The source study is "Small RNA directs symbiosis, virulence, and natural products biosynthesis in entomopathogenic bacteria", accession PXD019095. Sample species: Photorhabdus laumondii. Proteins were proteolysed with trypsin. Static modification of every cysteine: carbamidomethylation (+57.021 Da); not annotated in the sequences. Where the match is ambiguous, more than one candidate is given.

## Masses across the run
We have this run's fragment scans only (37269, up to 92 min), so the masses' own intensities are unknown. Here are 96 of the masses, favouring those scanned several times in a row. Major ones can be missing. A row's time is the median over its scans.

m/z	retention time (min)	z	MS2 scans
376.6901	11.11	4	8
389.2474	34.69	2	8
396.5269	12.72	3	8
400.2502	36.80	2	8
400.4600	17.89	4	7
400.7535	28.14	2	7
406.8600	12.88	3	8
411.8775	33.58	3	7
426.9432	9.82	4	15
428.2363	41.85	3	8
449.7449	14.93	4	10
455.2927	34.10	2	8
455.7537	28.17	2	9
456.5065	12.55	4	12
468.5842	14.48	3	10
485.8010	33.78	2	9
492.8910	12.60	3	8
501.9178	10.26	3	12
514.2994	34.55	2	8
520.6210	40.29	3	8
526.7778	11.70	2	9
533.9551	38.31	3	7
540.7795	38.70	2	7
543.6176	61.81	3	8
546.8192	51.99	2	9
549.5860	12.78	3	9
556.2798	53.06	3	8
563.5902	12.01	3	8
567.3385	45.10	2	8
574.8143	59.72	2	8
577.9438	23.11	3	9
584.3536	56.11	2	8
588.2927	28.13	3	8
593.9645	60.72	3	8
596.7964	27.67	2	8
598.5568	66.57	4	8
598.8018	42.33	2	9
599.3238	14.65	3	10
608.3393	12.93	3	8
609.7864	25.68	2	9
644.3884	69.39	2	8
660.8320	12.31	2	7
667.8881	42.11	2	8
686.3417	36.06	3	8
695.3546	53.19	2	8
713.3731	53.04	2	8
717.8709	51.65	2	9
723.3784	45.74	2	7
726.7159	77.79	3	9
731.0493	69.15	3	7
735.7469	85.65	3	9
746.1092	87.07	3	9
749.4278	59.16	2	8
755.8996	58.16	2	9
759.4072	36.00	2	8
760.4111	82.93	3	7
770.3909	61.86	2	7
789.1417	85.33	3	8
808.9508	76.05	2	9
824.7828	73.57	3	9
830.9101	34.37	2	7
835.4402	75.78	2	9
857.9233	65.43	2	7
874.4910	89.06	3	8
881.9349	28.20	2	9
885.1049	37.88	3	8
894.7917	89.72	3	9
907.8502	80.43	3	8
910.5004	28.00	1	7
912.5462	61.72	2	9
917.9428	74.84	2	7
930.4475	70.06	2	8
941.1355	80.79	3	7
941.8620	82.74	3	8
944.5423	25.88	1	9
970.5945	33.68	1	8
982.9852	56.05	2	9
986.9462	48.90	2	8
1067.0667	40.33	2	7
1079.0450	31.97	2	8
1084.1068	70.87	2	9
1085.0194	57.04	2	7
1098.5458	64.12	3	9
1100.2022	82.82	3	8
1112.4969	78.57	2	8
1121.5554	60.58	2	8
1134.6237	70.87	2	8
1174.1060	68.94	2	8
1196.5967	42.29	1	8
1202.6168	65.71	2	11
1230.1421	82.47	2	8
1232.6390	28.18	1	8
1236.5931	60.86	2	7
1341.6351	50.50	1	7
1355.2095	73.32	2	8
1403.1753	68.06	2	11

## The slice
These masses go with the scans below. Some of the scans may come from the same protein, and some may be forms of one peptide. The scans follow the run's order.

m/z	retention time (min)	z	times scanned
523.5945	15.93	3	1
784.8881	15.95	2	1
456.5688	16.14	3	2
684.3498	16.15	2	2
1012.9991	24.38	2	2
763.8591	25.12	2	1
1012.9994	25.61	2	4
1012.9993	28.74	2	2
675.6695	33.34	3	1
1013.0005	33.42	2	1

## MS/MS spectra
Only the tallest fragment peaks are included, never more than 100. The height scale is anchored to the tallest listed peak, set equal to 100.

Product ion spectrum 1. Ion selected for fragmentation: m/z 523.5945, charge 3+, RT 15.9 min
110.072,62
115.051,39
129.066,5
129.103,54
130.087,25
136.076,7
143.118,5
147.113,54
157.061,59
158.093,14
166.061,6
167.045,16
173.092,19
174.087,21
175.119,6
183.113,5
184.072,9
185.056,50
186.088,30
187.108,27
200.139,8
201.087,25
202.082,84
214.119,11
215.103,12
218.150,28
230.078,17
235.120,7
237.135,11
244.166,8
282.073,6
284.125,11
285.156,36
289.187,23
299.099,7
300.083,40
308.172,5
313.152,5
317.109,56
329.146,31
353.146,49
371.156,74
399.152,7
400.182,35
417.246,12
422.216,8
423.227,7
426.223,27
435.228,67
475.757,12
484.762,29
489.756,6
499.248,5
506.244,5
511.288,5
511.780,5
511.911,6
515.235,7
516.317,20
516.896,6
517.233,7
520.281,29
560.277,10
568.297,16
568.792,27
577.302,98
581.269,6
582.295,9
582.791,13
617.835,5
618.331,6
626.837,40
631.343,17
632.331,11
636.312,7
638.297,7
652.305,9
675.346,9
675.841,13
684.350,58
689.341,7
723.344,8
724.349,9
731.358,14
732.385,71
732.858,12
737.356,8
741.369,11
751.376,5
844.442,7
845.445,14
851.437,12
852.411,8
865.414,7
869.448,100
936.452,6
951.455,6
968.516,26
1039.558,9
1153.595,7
Labelled peaks: 147.113 y1+, 218.150 y2+, 289.187 y3+, 417.246 y4+, 516.317 y5+, 631.343 y6+, 732.385 y7+, 869.448 y8+, 435.228 y8++, 968.516 y9+, 484.762 y9++, 1039.558 y10+, 520.281 y10++, 1153.595 y11+, 577.302 y11++, 626.837 y12++, 684.350 y13++, 741.369 y14++, 202.082 b2+, 317.109 b3+, 129.103 y1-H2O+, 130.087 y1-NH3+, 200.139 y2-H2O+, 851.437 y8-H2O+, 426.223 y8-H2O++, 475.757 y9-H2O++, 568.297 y11-H2O++, 568.792 y11-NH3++, 617.835 y12-H2O++, 675.346 y13-H2O++, 675.841 y13-NH3++, 732.858 y14-NH3++, 184.072 b2-H2O+, 185.056 b2-NH3+, 299.099 b3-H2O+, 300.083 b3-NH3+, 399.152 b4-NH3+, 174.087 a2+, 158.093 internal-NA-CO, 186.088 internal-NA, 187.108 internal-DV-CO, 214.119 internal-VN, 215.103 internal-DV, 230.078 internal-ND, 237.135 internal-VH, 285.156 internal-VNA, 308.172 internal-AVH, 329.146 internal-NDV, 400.182 internal-DVNA, 422.216 internal-NAVH, 110.072 immonium H, 618.331 y12-H2O++ 13C
Top hit: SNDVNAVHTDVQAAK
Probability: 0.99
Source protein: Major outer membrane lipoprotein Lpp (lpp, Q7N3U8)

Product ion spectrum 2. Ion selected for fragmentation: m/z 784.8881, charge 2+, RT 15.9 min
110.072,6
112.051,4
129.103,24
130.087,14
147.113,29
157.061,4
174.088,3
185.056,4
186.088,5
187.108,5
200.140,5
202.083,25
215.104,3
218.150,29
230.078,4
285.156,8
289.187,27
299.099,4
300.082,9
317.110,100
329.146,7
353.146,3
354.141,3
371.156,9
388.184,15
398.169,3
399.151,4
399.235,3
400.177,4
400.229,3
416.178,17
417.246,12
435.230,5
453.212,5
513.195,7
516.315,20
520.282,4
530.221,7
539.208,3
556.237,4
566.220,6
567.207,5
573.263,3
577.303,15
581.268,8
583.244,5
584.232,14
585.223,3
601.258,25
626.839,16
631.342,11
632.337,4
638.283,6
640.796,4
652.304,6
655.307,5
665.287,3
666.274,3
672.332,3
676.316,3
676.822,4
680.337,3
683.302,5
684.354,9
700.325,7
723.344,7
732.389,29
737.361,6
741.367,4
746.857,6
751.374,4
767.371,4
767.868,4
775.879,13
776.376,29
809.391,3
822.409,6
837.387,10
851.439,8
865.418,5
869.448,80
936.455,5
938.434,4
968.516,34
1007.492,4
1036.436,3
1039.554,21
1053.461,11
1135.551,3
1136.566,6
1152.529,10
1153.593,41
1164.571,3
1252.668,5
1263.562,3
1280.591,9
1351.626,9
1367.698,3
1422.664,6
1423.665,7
The same neutral mass as scan 1, in a different charge state and at about the same time. The peaks in common include scan 1's y9+, y10+, y10++, y11+, y11++, y12++, y13++ and y14++.
Labelled peaks: 147.113 y1+, 218.150 y2+, 289.187 y3+, 417.246 y4+, 516.315 y5+, 631.342 y6+, 732.389 y7+, 869.448 y8+, 435.230 y8++, 968.516 y9+, 1039.554 y10+, 520.282 y10++, 1153.593 y11+, 577.303 y11++, 1252.668 y12+, 626.839 y12++, 1367.698 y13+, 684.354 y13++, 741.367 y14++, 202.083 b2+, 317.110 b3+, 416.178 b4+, 530.221 b5+, 601.258 b6+, 700.325 b7+, 837.387 b8+, 938.434 b9+, 1053.461 b10+, 1152.529 b11+, 1280.591 b12+, 640.796 b12++, 1351.626 b13+, 676.316 b13++, 1422.664 b14+, 129.103 y1-H2O+, 130.087 y1-NH3+, 200.140 y2-H2O+, 399.235 y4-H2O+, 851.439 y8-H2O+, 1136.566 y11-NH3+, 185.056 b2-NH3+, 299.099 b3-H2O+, 300.082 b3-NH3+, 398.169 b4-H2O+, 399.151 b4-NH3+, 513.195 b5-NH3+, 583.244 b6-H2O+, 584.232 b6-NH3+, 683.302 b7-NH3+, 1036.436 b10-NH3+, 1263.562 b12-NH3+, 174.088 a2+, 388.184 a4+, 573.263 a6+, 672.332 a7+, 809.391 a8+, 775.879 parent-H2O++, 776.376 parent-NH3++, 186.088 internal-NA, 187.108 internal-DV-CO, 215.104 internal-DV, 230.078 internal-ND, 285.156 internal-VNA, 329.146 internal-NDV, 354.141 internal-HTD, 400.177 internal-DVNA, 453.212 internal-VHTD, 110.072 immonium H, 632.337 y6+ 13C, 676.822 b13++ 13C, 1423.665 b14+ 13C
Top hit: SNDVNAVHTDVQAAK
Probability: 0.99
Source protein: Major outer membrane lipoprotein Lpp (lpp, Q7N3U8)

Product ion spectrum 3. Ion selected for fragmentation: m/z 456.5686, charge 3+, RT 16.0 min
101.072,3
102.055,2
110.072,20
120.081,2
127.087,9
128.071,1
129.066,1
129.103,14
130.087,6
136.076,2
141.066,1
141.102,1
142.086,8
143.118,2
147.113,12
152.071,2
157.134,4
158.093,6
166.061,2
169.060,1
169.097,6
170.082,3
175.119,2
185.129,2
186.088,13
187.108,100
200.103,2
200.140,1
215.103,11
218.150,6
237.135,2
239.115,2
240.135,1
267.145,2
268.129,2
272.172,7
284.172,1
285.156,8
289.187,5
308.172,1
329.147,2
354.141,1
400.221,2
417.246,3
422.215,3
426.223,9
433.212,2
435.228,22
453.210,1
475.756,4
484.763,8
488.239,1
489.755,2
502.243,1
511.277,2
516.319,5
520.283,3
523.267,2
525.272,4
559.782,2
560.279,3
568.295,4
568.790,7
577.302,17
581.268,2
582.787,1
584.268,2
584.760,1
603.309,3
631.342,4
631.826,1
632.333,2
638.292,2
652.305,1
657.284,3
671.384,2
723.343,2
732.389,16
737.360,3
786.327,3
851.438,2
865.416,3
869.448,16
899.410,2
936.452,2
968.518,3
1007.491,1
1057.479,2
Compared with scan 2, this peptide measures about 201.08 Da lighter. Recurring here: scan 2's y5+, y6+, y7+, y8+, y8++, y9+, y10++ and y11++. Shifted by that mass: scan 2's b4+ to 215.103 (b2+ here), b5+ to 329.147 (b3+ here), b9+ to 737.360 (b7+ here).
Labelled peaks: 147.113 y1+, 218.150 y2+, 289.187 y3+, 417.246 y4+, 516.319 y5+, 631.342 y6+, 732.389 y7+, 869.448 y8+, 435.228 y8++, 968.518 y9+, 484.763 y9++, 520.283 y10++, 577.302 y11++, 215.103 b2+, 329.147 b3+, 737.360 b7+, 129.103 y1-H2O+, 130.087 y1-NH3+, 200.140 y2-H2O+, 400.221 y4-NH3+, 851.438 y8-H2O+, 426.223 y8-H2O++, 475.756 y9-H2O++, 511.277 y10-H2O++, 568.295 y11-H2O++, 568.790 y11-NH3++, 187.108 a2+, 158.093 internal-NA-CO, 186.088 internal-NA, 200.103 internal-QA, 237.135 internal-VH, 239.115 internal-HT, 285.156 internal-VNA, 308.172 internal-AVH, 354.141 internal-HTD, 422.215 internal-NAVH, 453.210 internal-VHTD, 101.072 immonium Q, 110.072 immonium H
Top hit: DVNAVHTDVQAAK
Probability: 0.99
Source protein: Major outer membrane lipoprotein Lpp (lpp, Q7N3U8)

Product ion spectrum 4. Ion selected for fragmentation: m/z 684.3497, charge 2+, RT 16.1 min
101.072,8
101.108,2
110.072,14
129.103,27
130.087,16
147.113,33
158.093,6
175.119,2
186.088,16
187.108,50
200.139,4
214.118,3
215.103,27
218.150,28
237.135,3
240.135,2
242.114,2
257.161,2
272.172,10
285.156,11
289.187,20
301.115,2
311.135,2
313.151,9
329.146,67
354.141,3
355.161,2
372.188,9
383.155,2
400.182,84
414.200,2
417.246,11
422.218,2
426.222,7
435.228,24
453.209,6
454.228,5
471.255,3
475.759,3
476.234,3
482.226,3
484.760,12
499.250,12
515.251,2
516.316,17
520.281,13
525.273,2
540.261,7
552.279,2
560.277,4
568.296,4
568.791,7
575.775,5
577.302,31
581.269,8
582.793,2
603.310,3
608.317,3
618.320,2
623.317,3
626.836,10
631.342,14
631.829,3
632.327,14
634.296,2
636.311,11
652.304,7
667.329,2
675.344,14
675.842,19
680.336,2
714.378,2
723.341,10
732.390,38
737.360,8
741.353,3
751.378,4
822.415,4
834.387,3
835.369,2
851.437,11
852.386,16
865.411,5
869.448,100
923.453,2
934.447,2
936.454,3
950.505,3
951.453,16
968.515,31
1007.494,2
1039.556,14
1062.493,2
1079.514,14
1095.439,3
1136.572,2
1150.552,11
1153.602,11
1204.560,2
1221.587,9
The same neutral mass as scan 3, in a different charge state and at about the same time. Recurring here: scan 3's y6+, y7+, y8+, y8++, y9+, y9++, y10++ and y11++.
Labelled peaks: 147.113 y1+, 218.150 y2+, 289.187 y3+, 417.246 y4+, 516.316 y5+, 631.342 y6+, 732.390 y7+, 869.448 y8+, 435.228 y8++, 968.515 y9+, 484.760 y9++, 1039.556 y10+, 520.281 y10++, 1153.602 y11+, 577.302 y11++, 626.836 y12++, 215.103 b2+, 329.146 b3+, 400.182 b4+, 499.250 b5+, 636.311 b6+, 737.360 b7+, 852.386 b8+, 951.453 b9+, 476.234 b9++, 1079.514 b10+, 540.261 b10++, 1150.552 b11+, 575.775 b11++, 1221.587 b12+, 129.103 y1-H2O+, 130.087 y1-NH3+, 200.139 y2-H2O+, 714.378 y7-H2O+, 851.437 y8-H2O+, 426.222 y8-H2O++, 950.505 y9-H2O+, 475.759 y9-H2O++, 1136.572 y11-NH3+, 568.296 y11-H2O++, 568.791 y11-NH3++, 311.135 b3-H2O+, 383.155 b4-NH3+, 482.226 b5-NH3+, 1062.493 b10-NH3+, 1204.560 b12-NH3+, 187.108 a2+, 372.188 a4+, 471.255 a5+, 608.317 a6+, 923.453 a9+, 675.344 parent-H2O++, 675.842 parent-NH3++, 158.093 internal-NA-CO, 186.088 internal-NA, 214.118 internal-VN, 237.135 internal-VH, 285.156 internal-VNA, 354.141 internal-HTD, 414.200 internal-DVQA, 422.218 internal-NAVH, 453.209 internal-VHTD, 101.072 immonium Q, 101.108 immonium K, 110.072 immonium H
Top hit: DVNAVHTDVQAAK
Probability: 0.99
Source protein: Major outer membrane lipoprotein Lpp (lpp, Q7N3U8)

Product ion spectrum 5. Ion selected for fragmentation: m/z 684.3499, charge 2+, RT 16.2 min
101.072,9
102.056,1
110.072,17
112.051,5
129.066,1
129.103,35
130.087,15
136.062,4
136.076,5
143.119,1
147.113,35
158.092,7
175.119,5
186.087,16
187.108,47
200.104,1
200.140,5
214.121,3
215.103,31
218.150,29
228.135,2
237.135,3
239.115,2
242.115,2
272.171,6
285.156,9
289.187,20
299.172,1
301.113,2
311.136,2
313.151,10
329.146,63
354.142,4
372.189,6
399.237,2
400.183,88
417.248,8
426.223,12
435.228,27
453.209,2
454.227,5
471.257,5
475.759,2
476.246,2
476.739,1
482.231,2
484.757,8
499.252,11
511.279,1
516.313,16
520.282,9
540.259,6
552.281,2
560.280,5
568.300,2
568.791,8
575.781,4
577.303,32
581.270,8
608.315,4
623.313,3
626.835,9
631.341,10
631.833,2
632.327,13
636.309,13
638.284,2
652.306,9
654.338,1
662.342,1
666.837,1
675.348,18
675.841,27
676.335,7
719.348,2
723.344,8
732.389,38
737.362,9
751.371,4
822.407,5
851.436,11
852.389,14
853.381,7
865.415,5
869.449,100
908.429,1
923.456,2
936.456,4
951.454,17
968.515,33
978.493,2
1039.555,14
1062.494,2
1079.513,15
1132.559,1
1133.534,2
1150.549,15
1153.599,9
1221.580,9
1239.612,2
The same precursor as scan 4 and at about the same time. Recurring here: scan 4's y8+, y8++, y9+, y10+, y10++, y11+, y11++ and y12++.
Labelled peaks: 147.113 y1+, 218.150 y2+, 289.187 y3+, 417.248 y4+, 516.313 y5+, 631.341 y6+, 732.389 y7+, 869.449 y8+, 435.228 y8++, 968.515 y9+, 1039.555 y10+, 520.282 y10++, 1153.599 y11+, 577.303 y11++, 626.835 y12++, 215.103 b2+, 329.146 b3+, 400.183 b4+, 499.252 b5+, 636.309 b6+, 737.362 b7+, 852.389 b8+, 951.454 b9+, 1079.513 b10+, 540.259 b10++, 1150.549 b11+, 575.781 b11++, 1221.580 b12+, 129.103 y1-H2O+, 130.087 y1-NH3+, 200.140 y2-H2O+, 399.237 y4-H2O+, 851.436 y8-H2O+, 426.223 y8-H2O++, 475.759 y9-H2O++, 511.279 y10-H2O++, 568.300 y11-H2O++, 568.791 y11-NH3++, 311.136 b3-H2O+, 719.348 b7-H2O+, 1062.494 b10-NH3+, 1133.534 b11-NH3+, 187.108 a2+, 372.189 a4+, 471.257 a5+, 608.315 a6+, 923.456 a9+, 675.348 parent-H2O++, 675.841 parent-NH3++, 158.092 internal-NA-CO, 186.087 internal-NA, 200.104 internal-QA, 214.121 internal-VN, 228.135 internal-VQ, 237.135 internal-VH, 239.115 internal-HT, 285.156 internal-VNA, 299.172 internal-VQA, 354.142 internal-HTD, 453.209 internal-VHTD, 101.072 immonium Q, 110.072 immonium H, 676.335 parent-NH3++ 13C, 853.381 b8+ 13C
Top hit: DVNAVHTDVQAAK
Probability: 0.99
Source protein: Major outer membrane lipoprotein Lpp (lpp, Q7N3U8)

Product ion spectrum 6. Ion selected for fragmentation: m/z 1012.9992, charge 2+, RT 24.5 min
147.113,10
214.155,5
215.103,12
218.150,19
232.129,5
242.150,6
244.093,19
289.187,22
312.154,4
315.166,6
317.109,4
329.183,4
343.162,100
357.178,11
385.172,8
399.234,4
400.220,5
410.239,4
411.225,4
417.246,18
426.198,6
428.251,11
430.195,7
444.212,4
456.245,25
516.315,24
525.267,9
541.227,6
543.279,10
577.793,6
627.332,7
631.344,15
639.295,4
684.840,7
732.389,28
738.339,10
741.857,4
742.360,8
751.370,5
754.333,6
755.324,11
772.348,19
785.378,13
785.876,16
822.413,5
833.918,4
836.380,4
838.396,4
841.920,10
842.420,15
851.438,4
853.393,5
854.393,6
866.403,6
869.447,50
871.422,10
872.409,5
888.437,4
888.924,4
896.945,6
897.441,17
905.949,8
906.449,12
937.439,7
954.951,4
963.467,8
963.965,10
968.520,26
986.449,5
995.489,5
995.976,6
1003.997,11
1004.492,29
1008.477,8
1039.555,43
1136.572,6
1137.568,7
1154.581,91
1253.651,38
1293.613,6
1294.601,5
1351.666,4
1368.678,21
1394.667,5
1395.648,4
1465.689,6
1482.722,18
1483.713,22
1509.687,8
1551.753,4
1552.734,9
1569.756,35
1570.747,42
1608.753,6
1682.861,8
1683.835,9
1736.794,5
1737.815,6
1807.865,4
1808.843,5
Compared with scan 1, the neutral mass is about 456.22 Da heavier. Recurring here: scan 1's y3+, y4+, y5+, y6+, y7+, y8+, y9+ and y10+.
Labelled peaks: 147.113 y1+, 218.150 y2+, 289.187 y3+, 417.246 y4+, 516.315 y5+, 631.344 y6+, 732.389 y7+, 869.447 y8+, 968.520 y9+, 1039.555 y10+, 1154.581 y11+, 577.793 y11++, 1253.651 y12+, 627.332 y12++, 1368.678 y13+, 684.840 y13++, 1482.722 y14+, 741.857 y14++, 1569.756 y15+, 785.378 y15++, 841.920 y16++, 905.949 y17++, 963.467 y18++, 215.103 b2+, 343.162 b3+, 456.245 b4+, 543.279 b5+, 772.348 b7+, 871.422 b8+, 986.449 b9+, 1293.613 b12+, 1394.667 b13+, 1509.687 b14+, 1608.753 b15+, 1736.794 b16+, 1807.865 b17+, 399.234 y4-H2O+, 400.220 y4-NH3+, 851.438 y8-H2O+, 1136.572 y11-H2O+, 1137.568 y11-NH3+, 1351.666 y13-NH3+, 1465.689 y14-NH3+, 1551.753 y15-H2O+, 1552.734 y15-NH3+, 896.945 y17-H2O++, 897.441 y17-NH3++, 954.951 y18-NH3++, 525.267 b5-H2O+, 754.333 b7-H2O+, 854.393 b8-NH3+, 315.166 a3+, 428.251 a4+, 1003.997 parent-H2O++, 1004.492 parent-NH3++, 214.155 internal-QL-CO, 242.150 internal-QL, 244.093 internal-DQ, 317.109 internal-SND, 329.183 internal-QLS, 357.178 internal-DQL, 430.195 internal-LSND, 444.212 internal-DQLS, 785.876 y15++ 13C, 842.420 y16++ 13C, 906.449 y17++ 13C, 963.965 y18++ 13C, 1294.601 b12+ 13C, 1395.648 b13+ 13C, 1483.713 y14+ 13C, 1570.747 y15+ 13C, 1737.815 b16+ 13C, 1808.843 b17+ 13C
Top hit: VDQLSNDVN(+0.98)AVHTDVQAAK
Probability: 0.99
Source protein: Major outer membrane lipoprotein Lpp (lpp, Q7N3U8)

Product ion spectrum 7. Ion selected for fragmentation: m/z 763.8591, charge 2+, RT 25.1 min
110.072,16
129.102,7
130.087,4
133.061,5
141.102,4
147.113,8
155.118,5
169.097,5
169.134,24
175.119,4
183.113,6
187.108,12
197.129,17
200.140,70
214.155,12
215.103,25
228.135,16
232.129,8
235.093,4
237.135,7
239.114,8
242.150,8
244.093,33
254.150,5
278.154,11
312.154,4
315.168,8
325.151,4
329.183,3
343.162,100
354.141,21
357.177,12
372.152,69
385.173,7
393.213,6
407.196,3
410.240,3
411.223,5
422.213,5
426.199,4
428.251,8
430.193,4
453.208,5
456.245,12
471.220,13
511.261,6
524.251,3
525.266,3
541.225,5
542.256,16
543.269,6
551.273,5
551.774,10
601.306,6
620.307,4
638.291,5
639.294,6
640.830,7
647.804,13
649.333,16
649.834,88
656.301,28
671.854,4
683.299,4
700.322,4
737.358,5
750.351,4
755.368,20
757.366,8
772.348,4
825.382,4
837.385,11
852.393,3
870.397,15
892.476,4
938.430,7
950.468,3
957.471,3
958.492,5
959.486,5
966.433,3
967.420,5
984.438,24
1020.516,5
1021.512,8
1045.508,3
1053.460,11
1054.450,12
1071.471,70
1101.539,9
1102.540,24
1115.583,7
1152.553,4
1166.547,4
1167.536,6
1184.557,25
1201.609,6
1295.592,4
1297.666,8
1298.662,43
Against scan 6, the neutral mass is about 498.28 Da lighter. Shared peaks include scan 6's b2+, b3+, b4+ and b7+. Shifted by that mass: that scan's y11+ to 656.301 (y6+ here), y12+ to 755.368 (y7+ here), y13+ to 870.397 (y8+ here), y14+ to 984.438 (y9+ here), y15+ to 1071.471 (y10+ here).
Labelled peaks: 235.093 y2+, 372.152 y3+, 471.220 y4+, 542.256 y5+, 656.301 y6+, 755.368 y7+, 870.397 y8+, 984.438 y9+, 1071.471 y10+, 1184.557 y11+, 215.103 b2+, 343.162 b3+, 456.245 b4+, 772.348 b7+, 354.141 y3-H2O+, 453.208 y4-H2O+, 524.251 y5-H2O+, 638.291 y6-H2O+, 737.358 y7-H2O+, 852.393 y8-H2O+, 966.433 y9-H2O+, 1053.460 y10-H2O+, 1054.450 y10-NH3+, 1166.547 y11-H2O+, 1167.536 y11-NH3+, 1295.592 y12-NH3+, 647.804 y12-H2O++, 325.151 b3-H2O+, 525.266 b5-H2O+, 187.108 a2+, 315.168 a3+, 428.251 a4+, 214.155 internal-QL-CO, 237.135 internal-VH, 239.114 internal-HT, 242.150 internal-QL, 244.093 internal-DQ, 329.183 internal-QLS, 357.177 internal-DQL, 422.213 internal-NAVH, 430.193 internal-LSND, 110.072 immonium H
Top hit: VDQLSNDVNAVHTD
Probability: 0.99
Source protein: Major outer membrane lipoprotein Lpp (lpp, Q7N3U8)

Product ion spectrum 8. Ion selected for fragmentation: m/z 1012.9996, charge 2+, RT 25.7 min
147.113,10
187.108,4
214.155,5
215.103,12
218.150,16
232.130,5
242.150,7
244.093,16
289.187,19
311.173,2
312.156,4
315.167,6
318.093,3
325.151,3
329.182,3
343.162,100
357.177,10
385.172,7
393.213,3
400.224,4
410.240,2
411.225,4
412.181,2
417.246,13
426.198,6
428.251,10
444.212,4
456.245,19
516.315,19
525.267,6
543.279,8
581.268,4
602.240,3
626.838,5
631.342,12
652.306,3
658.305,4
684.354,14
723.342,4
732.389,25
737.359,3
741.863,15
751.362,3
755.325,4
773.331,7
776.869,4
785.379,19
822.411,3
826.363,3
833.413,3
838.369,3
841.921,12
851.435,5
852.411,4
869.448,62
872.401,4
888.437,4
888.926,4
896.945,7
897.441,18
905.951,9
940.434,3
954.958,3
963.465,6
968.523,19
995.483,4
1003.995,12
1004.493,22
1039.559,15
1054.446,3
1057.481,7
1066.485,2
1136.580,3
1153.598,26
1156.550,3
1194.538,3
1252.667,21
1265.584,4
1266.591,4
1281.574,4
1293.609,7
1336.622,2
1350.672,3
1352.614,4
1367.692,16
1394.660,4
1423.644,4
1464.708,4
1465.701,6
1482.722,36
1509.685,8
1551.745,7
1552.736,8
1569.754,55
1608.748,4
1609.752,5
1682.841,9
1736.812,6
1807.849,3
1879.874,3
The same precursor as scan 6. A modification may sit on another residue here, which would move the fragments between the two sites. Recurring here: scan 6's y10+, y14+, y14++, y15+, y15++, y16++, y17++ and y18++.
Labelled peaks: 147.113 y1+, 218.150 y2+, 289.187 y3+, 417.246 y4+, 516.315 y5+, 631.342 y6+, 732.389 y7+, 869.448 y8+, 968.523 y9+, 1039.559 y10+, 1153.598 y11+, 1252.667 y12+, 626.838 y12++, 1367.692 y13+, 684.354 y13++, 1482.722 y14+, 741.863 y14++, 1569.754 y15+, 785.379 y15++, 1682.841 y16+, 841.921 y16++, 905.951 y17++, 963.465 y18++, 215.103 b2+, 343.162 b3+, 456.245 b4+, 543.279 b5+, 658.305 b6+, 773.331 b7+, 872.401 b8+, 1057.481 b10+, 1156.550 b11+, 1293.609 b12+, 1394.660 b13+, 1509.685 b14+, 1608.748 b15+, 1736.812 b16+, 1807.849 b17+, 400.224 y4-NH3+, 851.435 y8-H2O+, 1136.580 y11-NH3+, 1350.672 y13-NH3+, 1464.708 y14-H2O+, 1465.701 y14-NH3+, 1551.745 y15-H2O+, 1552.736 y15-NH3+, 776.869 y15-NH3++, 833.413 y16-NH3++, 896.945 y17-H2O++, 897.441 y17-NH3++, 954.958 y18-NH3++, 325.151 b3-H2O+, 525.267 b5-H2O+, 187.108 a2+, 315.167 a3+, 428.251 a4+, 1003.995 parent-H2O++, 1004.493 parent-NH3++, 214.155 internal-QL-CO, 242.150 internal-QL, 244.093 internal-DQ, 311.173 internal-QLS-H2O, 318.093 internal-SN(+0.98)D, 329.182 internal-QLS, 357.177 internal-DQL, 444.212 internal-DQLS, 1609.752 b15+ 13C
Top hit: VDQLSN(+0.98)DVNAVHTDVQAAK
Probability: 0.99
Source protein: Major outer membrane lipoprotein Lpp (lpp, Q7N3U8)

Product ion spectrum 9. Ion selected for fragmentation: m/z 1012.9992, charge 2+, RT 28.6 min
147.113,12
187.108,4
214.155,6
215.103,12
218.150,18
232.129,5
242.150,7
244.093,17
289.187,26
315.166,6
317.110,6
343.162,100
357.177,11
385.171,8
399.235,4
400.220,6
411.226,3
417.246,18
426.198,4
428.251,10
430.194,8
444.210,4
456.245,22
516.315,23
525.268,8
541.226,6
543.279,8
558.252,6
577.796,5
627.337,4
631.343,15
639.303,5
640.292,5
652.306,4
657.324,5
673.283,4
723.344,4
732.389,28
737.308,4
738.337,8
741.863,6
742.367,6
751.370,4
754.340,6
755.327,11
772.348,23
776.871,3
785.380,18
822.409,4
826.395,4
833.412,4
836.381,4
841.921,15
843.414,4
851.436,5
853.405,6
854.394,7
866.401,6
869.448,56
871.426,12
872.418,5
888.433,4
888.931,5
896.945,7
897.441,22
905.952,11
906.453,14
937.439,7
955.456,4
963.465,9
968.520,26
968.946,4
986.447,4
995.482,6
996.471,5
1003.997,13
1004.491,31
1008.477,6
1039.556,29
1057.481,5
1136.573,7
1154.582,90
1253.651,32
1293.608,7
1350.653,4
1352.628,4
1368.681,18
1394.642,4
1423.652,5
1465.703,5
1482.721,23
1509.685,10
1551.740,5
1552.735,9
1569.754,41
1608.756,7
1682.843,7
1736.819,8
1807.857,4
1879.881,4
The same precursor as scan 6, but 4 min later. Shared peaks include that scan's y13+, y14+, y14++, y15+, y15++, y16++, y17++ and y18++.
Labelled peaks: 147.113 y1+, 218.150 y2+, 289.187 y3+, 417.246 y4+, 516.315 y5+, 631.343 y6+, 732.389 y7+, 869.448 y8+, 968.520 y9+, 1039.556 y10+, 1154.582 y11+, 577.796 y11++, 1253.651 y12+, 1368.681 y13+, 1482.721 y14+, 741.863 y14++, 1569.754 y15+, 785.380 y15++, 1682.843 y16+, 841.921 y16++, 905.952 y17++, 963.465 y18++, 215.103 b2+, 343.162 b3+, 456.245 b4+, 543.279 b5+, 657.324 b6+, 772.348 b7+, 871.426 b8+, 986.447 b9+, 1057.481 b10+, 1293.608 b12+, 1509.685 b14+, 1608.756 b15+, 1736.819 b16+, 1807.857 b17+, 399.235 y4-H2O+, 400.220 y4-NH3+, 851.436 y8-H2O+, 1136.573 y11-H2O+, 1465.703 y14-NH3+, 1551.740 y15-H2O+, 1552.735 y15-NH3+, 776.871 y15-NH3++, 833.412 y16-NH3++, 896.945 y17-H2O++, 897.441 y17-NH3++, 525.268 b5-H2O+, 640.292 b6-NH3+, 754.340 b7-H2O+, 853.405 b8-H2O+, 854.394 b8-NH3+, 187.108 a2+, 315.166 a3+, 428.251 a4+, 843.414 a8+, 1003.997 parent-H2O++, 1004.491 parent-NH3++, 214.155 internal-QL-CO, 242.150 internal-QL, 244.093 internal-DQ, 317.110 internal-SND, 357.177 internal-DQL, 430.194 internal-LSND, 444.210 internal-DQLS, 742.367 y14++ 13C, 872.418 b8+ 13C, 906.453 y17++ 13C
Top hit: VDQLSNDVN(+0.98)AVHTDVQAAK
Probability: 0.99
Source protein: Major outer membrane lipoprotein Lpp (lpp, Q7N3U8)

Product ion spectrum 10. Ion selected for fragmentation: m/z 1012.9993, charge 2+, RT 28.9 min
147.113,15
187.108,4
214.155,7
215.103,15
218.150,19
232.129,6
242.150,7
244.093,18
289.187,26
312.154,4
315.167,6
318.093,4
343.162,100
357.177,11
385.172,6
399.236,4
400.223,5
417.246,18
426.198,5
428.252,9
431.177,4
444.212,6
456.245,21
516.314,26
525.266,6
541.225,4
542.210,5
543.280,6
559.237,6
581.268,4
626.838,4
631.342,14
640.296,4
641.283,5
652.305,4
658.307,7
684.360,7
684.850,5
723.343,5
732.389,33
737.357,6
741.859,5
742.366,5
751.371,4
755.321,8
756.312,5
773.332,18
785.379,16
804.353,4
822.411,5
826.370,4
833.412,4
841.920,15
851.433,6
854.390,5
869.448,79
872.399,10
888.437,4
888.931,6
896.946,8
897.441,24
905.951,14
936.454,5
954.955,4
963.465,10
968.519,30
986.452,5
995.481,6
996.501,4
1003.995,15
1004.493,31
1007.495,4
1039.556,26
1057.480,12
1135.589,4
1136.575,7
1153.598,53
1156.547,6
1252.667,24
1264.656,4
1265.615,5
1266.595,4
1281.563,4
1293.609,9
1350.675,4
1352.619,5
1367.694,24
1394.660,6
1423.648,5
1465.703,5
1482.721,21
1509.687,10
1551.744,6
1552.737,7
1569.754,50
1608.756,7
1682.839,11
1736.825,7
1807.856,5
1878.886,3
Same precursor as scan 6, but 4 min later. A modification may sit on another residue here, which would move the fragments between the two sites. Shared peaks include scan 6's y10+, y14+, y14++, y15+, y15++, y16++, y17++ and y18++.
Labelled peaks: 147.113 y1+, 218.150 y2+, 289.187 y3+, 417.246 y4+, 516.314 y5+, 631.342 y6+, 732.389 y7+, 869.448 y8+, 968.519 y9+, 1039.556 y10+, 1153.598 y11+, 1252.667 y12+, 626.838 y12++, 1367.694 y13+, 1482.721 y14+, 741.859 y14++, 1569.754 y15+, 785.379 y15++, 1682.839 y16+, 841.920 y16++, 905.951 y17++, 963.465 y18++, 215.103 b2+, 343.162 b3+, 456.245 b4+, 543.280 b5+, 658.307 b6+, 773.332 b7+, 872.399 b8+, 986.452 b9+, 1057.480 b10+, 1156.547 b11+, 1293.609 b12+, 1394.660 b13+, 1509.687 b14+, 1608.756 b15+, 1736.825 b16+, 1807.856 b17+, 1878.886 b18+, 399.236 y4-H2O+, 400.223 y4-NH3+, 851.433 y8-H2O+, 1135.589 y11-H2O+, 1136.575 y11-NH3+, 1350.675 y13-NH3+, 1465.703 y14-NH3+, 1551.744 y15-H2O+, 1552.737 y15-NH3+, 833.412 y16-NH3++, 896.946 y17-H2O++, 897.441 y17-NH3++, 954.955 y18-NH3++, 525.266 b5-H2O+, 640.296 b6-H2O+, 641.283 b6-NH3+, 756.312 b7-NH3+, 854.390 b8-H2O+, 187.108 a2+, 315.167 a3+, 428.252 a4+, 1265.615 a12+, 1003.995 parent-H2O++, 1004.493 parent-NH3++, 214.155 internal-QL-CO, 242.150 internal-QL, 244.093 internal-DQ, 318.093 internal-SN(+0.98)D, 357.177 internal-DQL, 431.177 internal-LSN(+0.98)D, 444.212 internal-DQLS, 742.366 y14++ 13C
Top hit: VDQLSN(+0.98)DVNAVHTDVQAAK
Probability: 0.99
Source protein: Major outer membrane lipoprotein Lpp (lpp, Q7N3U8)

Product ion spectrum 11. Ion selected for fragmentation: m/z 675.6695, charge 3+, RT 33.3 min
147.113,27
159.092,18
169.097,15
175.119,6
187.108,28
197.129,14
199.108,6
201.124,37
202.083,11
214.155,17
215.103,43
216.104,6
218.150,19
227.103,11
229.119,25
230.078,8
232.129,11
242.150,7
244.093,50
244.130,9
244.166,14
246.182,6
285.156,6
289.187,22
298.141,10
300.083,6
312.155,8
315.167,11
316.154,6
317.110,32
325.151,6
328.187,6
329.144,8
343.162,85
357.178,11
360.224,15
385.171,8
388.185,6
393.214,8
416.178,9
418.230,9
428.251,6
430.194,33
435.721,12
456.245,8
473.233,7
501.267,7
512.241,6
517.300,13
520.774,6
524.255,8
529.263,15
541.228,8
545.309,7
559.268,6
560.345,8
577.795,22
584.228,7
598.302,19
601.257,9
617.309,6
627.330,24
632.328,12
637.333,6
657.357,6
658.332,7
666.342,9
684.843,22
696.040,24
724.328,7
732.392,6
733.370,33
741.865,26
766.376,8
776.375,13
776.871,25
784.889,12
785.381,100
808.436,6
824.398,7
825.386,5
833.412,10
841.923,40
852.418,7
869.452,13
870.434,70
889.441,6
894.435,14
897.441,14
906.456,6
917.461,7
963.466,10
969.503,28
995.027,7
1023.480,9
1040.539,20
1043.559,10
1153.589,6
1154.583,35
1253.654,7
The same neutral mass as scan 8, at another charge, but 8 min later. A modification may sit on another residue here, which would move the fragments between the two sites. Recurring here: scan 8's b4+, y1+, y2+, y3+, y14++, y15++, y16++ and y18++.
Labelled peaks: 147.113 y1+, 218.150 y2+, 289.187 y3+, 418.230 y4+, 517.300 y5+, 632.328 y6+, 733.370 y7+, 870.434 y8+, 435.721 y8++, 969.503 y9+, 1040.539 y10+, 520.774 y10++, 1154.583 y11+, 577.795 y11++, 1253.654 y12+, 627.330 y12++, 684.843 y13++, 741.865 y14++, 785.381 y15++, 841.923 y16++, 963.466 y18++, 215.103 b2+, 343.162 b3+, 456.245 b4+, 201.124 y2-NH3+, 852.418 y8-H2O+, 776.375 y15-H2O++, 776.871 y15-NH3++, 833.412 y16-NH3++, 897.441 y17-NH3++, 325.151 b3-H2O+, 187.108 a2+, 315.167 a3+, 428.251 a4+, 202.083 internal-SN, 214.155 internal-QL-CO, 229.119 internal-VQ(+0.98), 230.078 internal-ND, 242.150 internal-QL, 244.093 internal-DQ, 285.156 internal-VNA, 298.141 internal-TDV-H2O, 316.154 internal-TDV, 317.110 internal-SND, 329.144 internal-NDV, 357.178 internal-DQL, 416.178 internal-SNDV, 430.194 internal-LSND, 216.104 b2+ 13C
Top hit: VDQLSNDVNAVHTDVQ(+0.98)AAK
Probability: 0.99
Source protein: Major outer membrane lipoprotein Lpp (lpp, Q7N3U8)

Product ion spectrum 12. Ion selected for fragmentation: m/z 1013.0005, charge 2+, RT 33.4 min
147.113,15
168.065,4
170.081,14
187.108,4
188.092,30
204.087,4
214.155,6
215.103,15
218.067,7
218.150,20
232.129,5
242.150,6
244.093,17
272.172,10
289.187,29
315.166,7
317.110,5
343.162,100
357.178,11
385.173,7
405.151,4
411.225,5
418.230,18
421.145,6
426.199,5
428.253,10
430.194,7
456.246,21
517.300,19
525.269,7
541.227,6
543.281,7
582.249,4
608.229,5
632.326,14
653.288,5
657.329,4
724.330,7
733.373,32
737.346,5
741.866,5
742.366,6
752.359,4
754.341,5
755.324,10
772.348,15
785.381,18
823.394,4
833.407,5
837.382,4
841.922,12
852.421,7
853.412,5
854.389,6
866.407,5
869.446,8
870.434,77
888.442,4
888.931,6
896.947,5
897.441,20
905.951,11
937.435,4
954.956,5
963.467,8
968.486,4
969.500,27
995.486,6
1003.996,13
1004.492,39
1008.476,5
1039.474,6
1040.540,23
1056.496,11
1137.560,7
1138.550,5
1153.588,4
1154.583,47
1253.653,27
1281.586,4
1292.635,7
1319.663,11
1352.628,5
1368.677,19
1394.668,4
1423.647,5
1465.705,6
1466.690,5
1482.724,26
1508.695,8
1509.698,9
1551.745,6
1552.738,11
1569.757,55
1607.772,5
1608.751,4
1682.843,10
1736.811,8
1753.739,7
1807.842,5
The same neutral mass as scan 11, in a different charge state and at about the same time. Shared peaks include that scan's y9+, y10+, y11+, y12+, y14++, y15++, y16++ and y18++.
Labelled peaks: 147.113 y1+, 218.150 y2+, 289.187 y3+, 418.230 y4+, 517.300 y5+, 632.326 y6+, 733.373 y7+, 870.434 y8+, 969.500 y9+, 1040.540 y10+, 1154.583 y11+, 1253.653 y12+, 1368.677 y13+, 1482.724 y14+, 741.866 y14++, 1569.757 y15+, 785.381 y15++, 1682.843 y16+, 841.922 y16++, 905.951 y17++, 963.467 y18++, 215.103 b2+, 343.162 b3+, 456.246 b4+, 543.281 b5+, 772.348 b7+, 1056.496 b10+, 1292.635 b12+, 1508.695 b14+, 1607.772 b15+, 1736.811 b16+, 1807.842 b17+, 852.421 y8-H2O+, 1465.705 y14-NH3+, 1551.745 y15-H2O+, 1552.738 y15-NH3+, 833.407 y16-NH3++, 896.947 y17-H2O++, 897.441 y17-NH3++, 954.956 y18-NH3++, 525.269 b5-H2O+, 754.341 b7-H2O+, 755.324 b7-NH3+, 853.412 b8-H2O+, 854.389 b8-NH3+, 1039.474 b10-NH3+, 1137.560 b11-H2O+, 1138.550 b11-NH3+, 187.108 a2+, 315.166 a3+, 428.253 a4+, 1003.996 parent-H2O++, 1004.492 parent-NH3++, 214.155 internal-QL-CO, 242.150 internal-QL, 244.093 internal-DQ, 317.110 internal-SND, 357.178 internal-DQL, 430.194 internal-LSND, 742.366 y14++ 13C, 1466.690 y14-NH3+ 13C, 1509.698 b14+ 13C, 1608.751 b15+ 13C
Top hit: VDQLSNDVNAVHTDVQ(+0.98)AAK
Probability: 0.99
Source protein: Major outer membrane lipoprotein Lpp (lpp, Q7N3U8)

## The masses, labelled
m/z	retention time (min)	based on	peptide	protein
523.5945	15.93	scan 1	SNDVNAVHTDVQAAK	lpp
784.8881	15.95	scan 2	SNDVNAVHTDVQAAK	lpp
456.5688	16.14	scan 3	DVNAVHTDVQAAK	lpp
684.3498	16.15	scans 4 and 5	DVNAVHTDVQAAK	lpp
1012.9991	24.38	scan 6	VDQLSNDVN(+0.98)AVHTDVQAAK	lpp
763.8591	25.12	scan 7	VDQLSNDVNAVHTD	lpp
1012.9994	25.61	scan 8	VDQLSN(+0.98)DVNAVHTDVQAAK	lpp
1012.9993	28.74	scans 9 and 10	VDQLSNDVN(+0.98)AVHTDVQAAK	lpp
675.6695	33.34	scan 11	VDQLSNDVNAVHTDVQ(+0.98)AAK	lpp
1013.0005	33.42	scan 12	VDQLSNDVNAVHTDVQ(+0.98)AAK	lpp

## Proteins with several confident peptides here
- Scans 1, 2, 3, 4, 5, 6, 7, 8, 9, 10, 11 and 12: 4 peptides of Major outer membrane lipoprotein Lpp (lpp, Q7N3U8). These scans cover residues 41-59 of its 78 residues.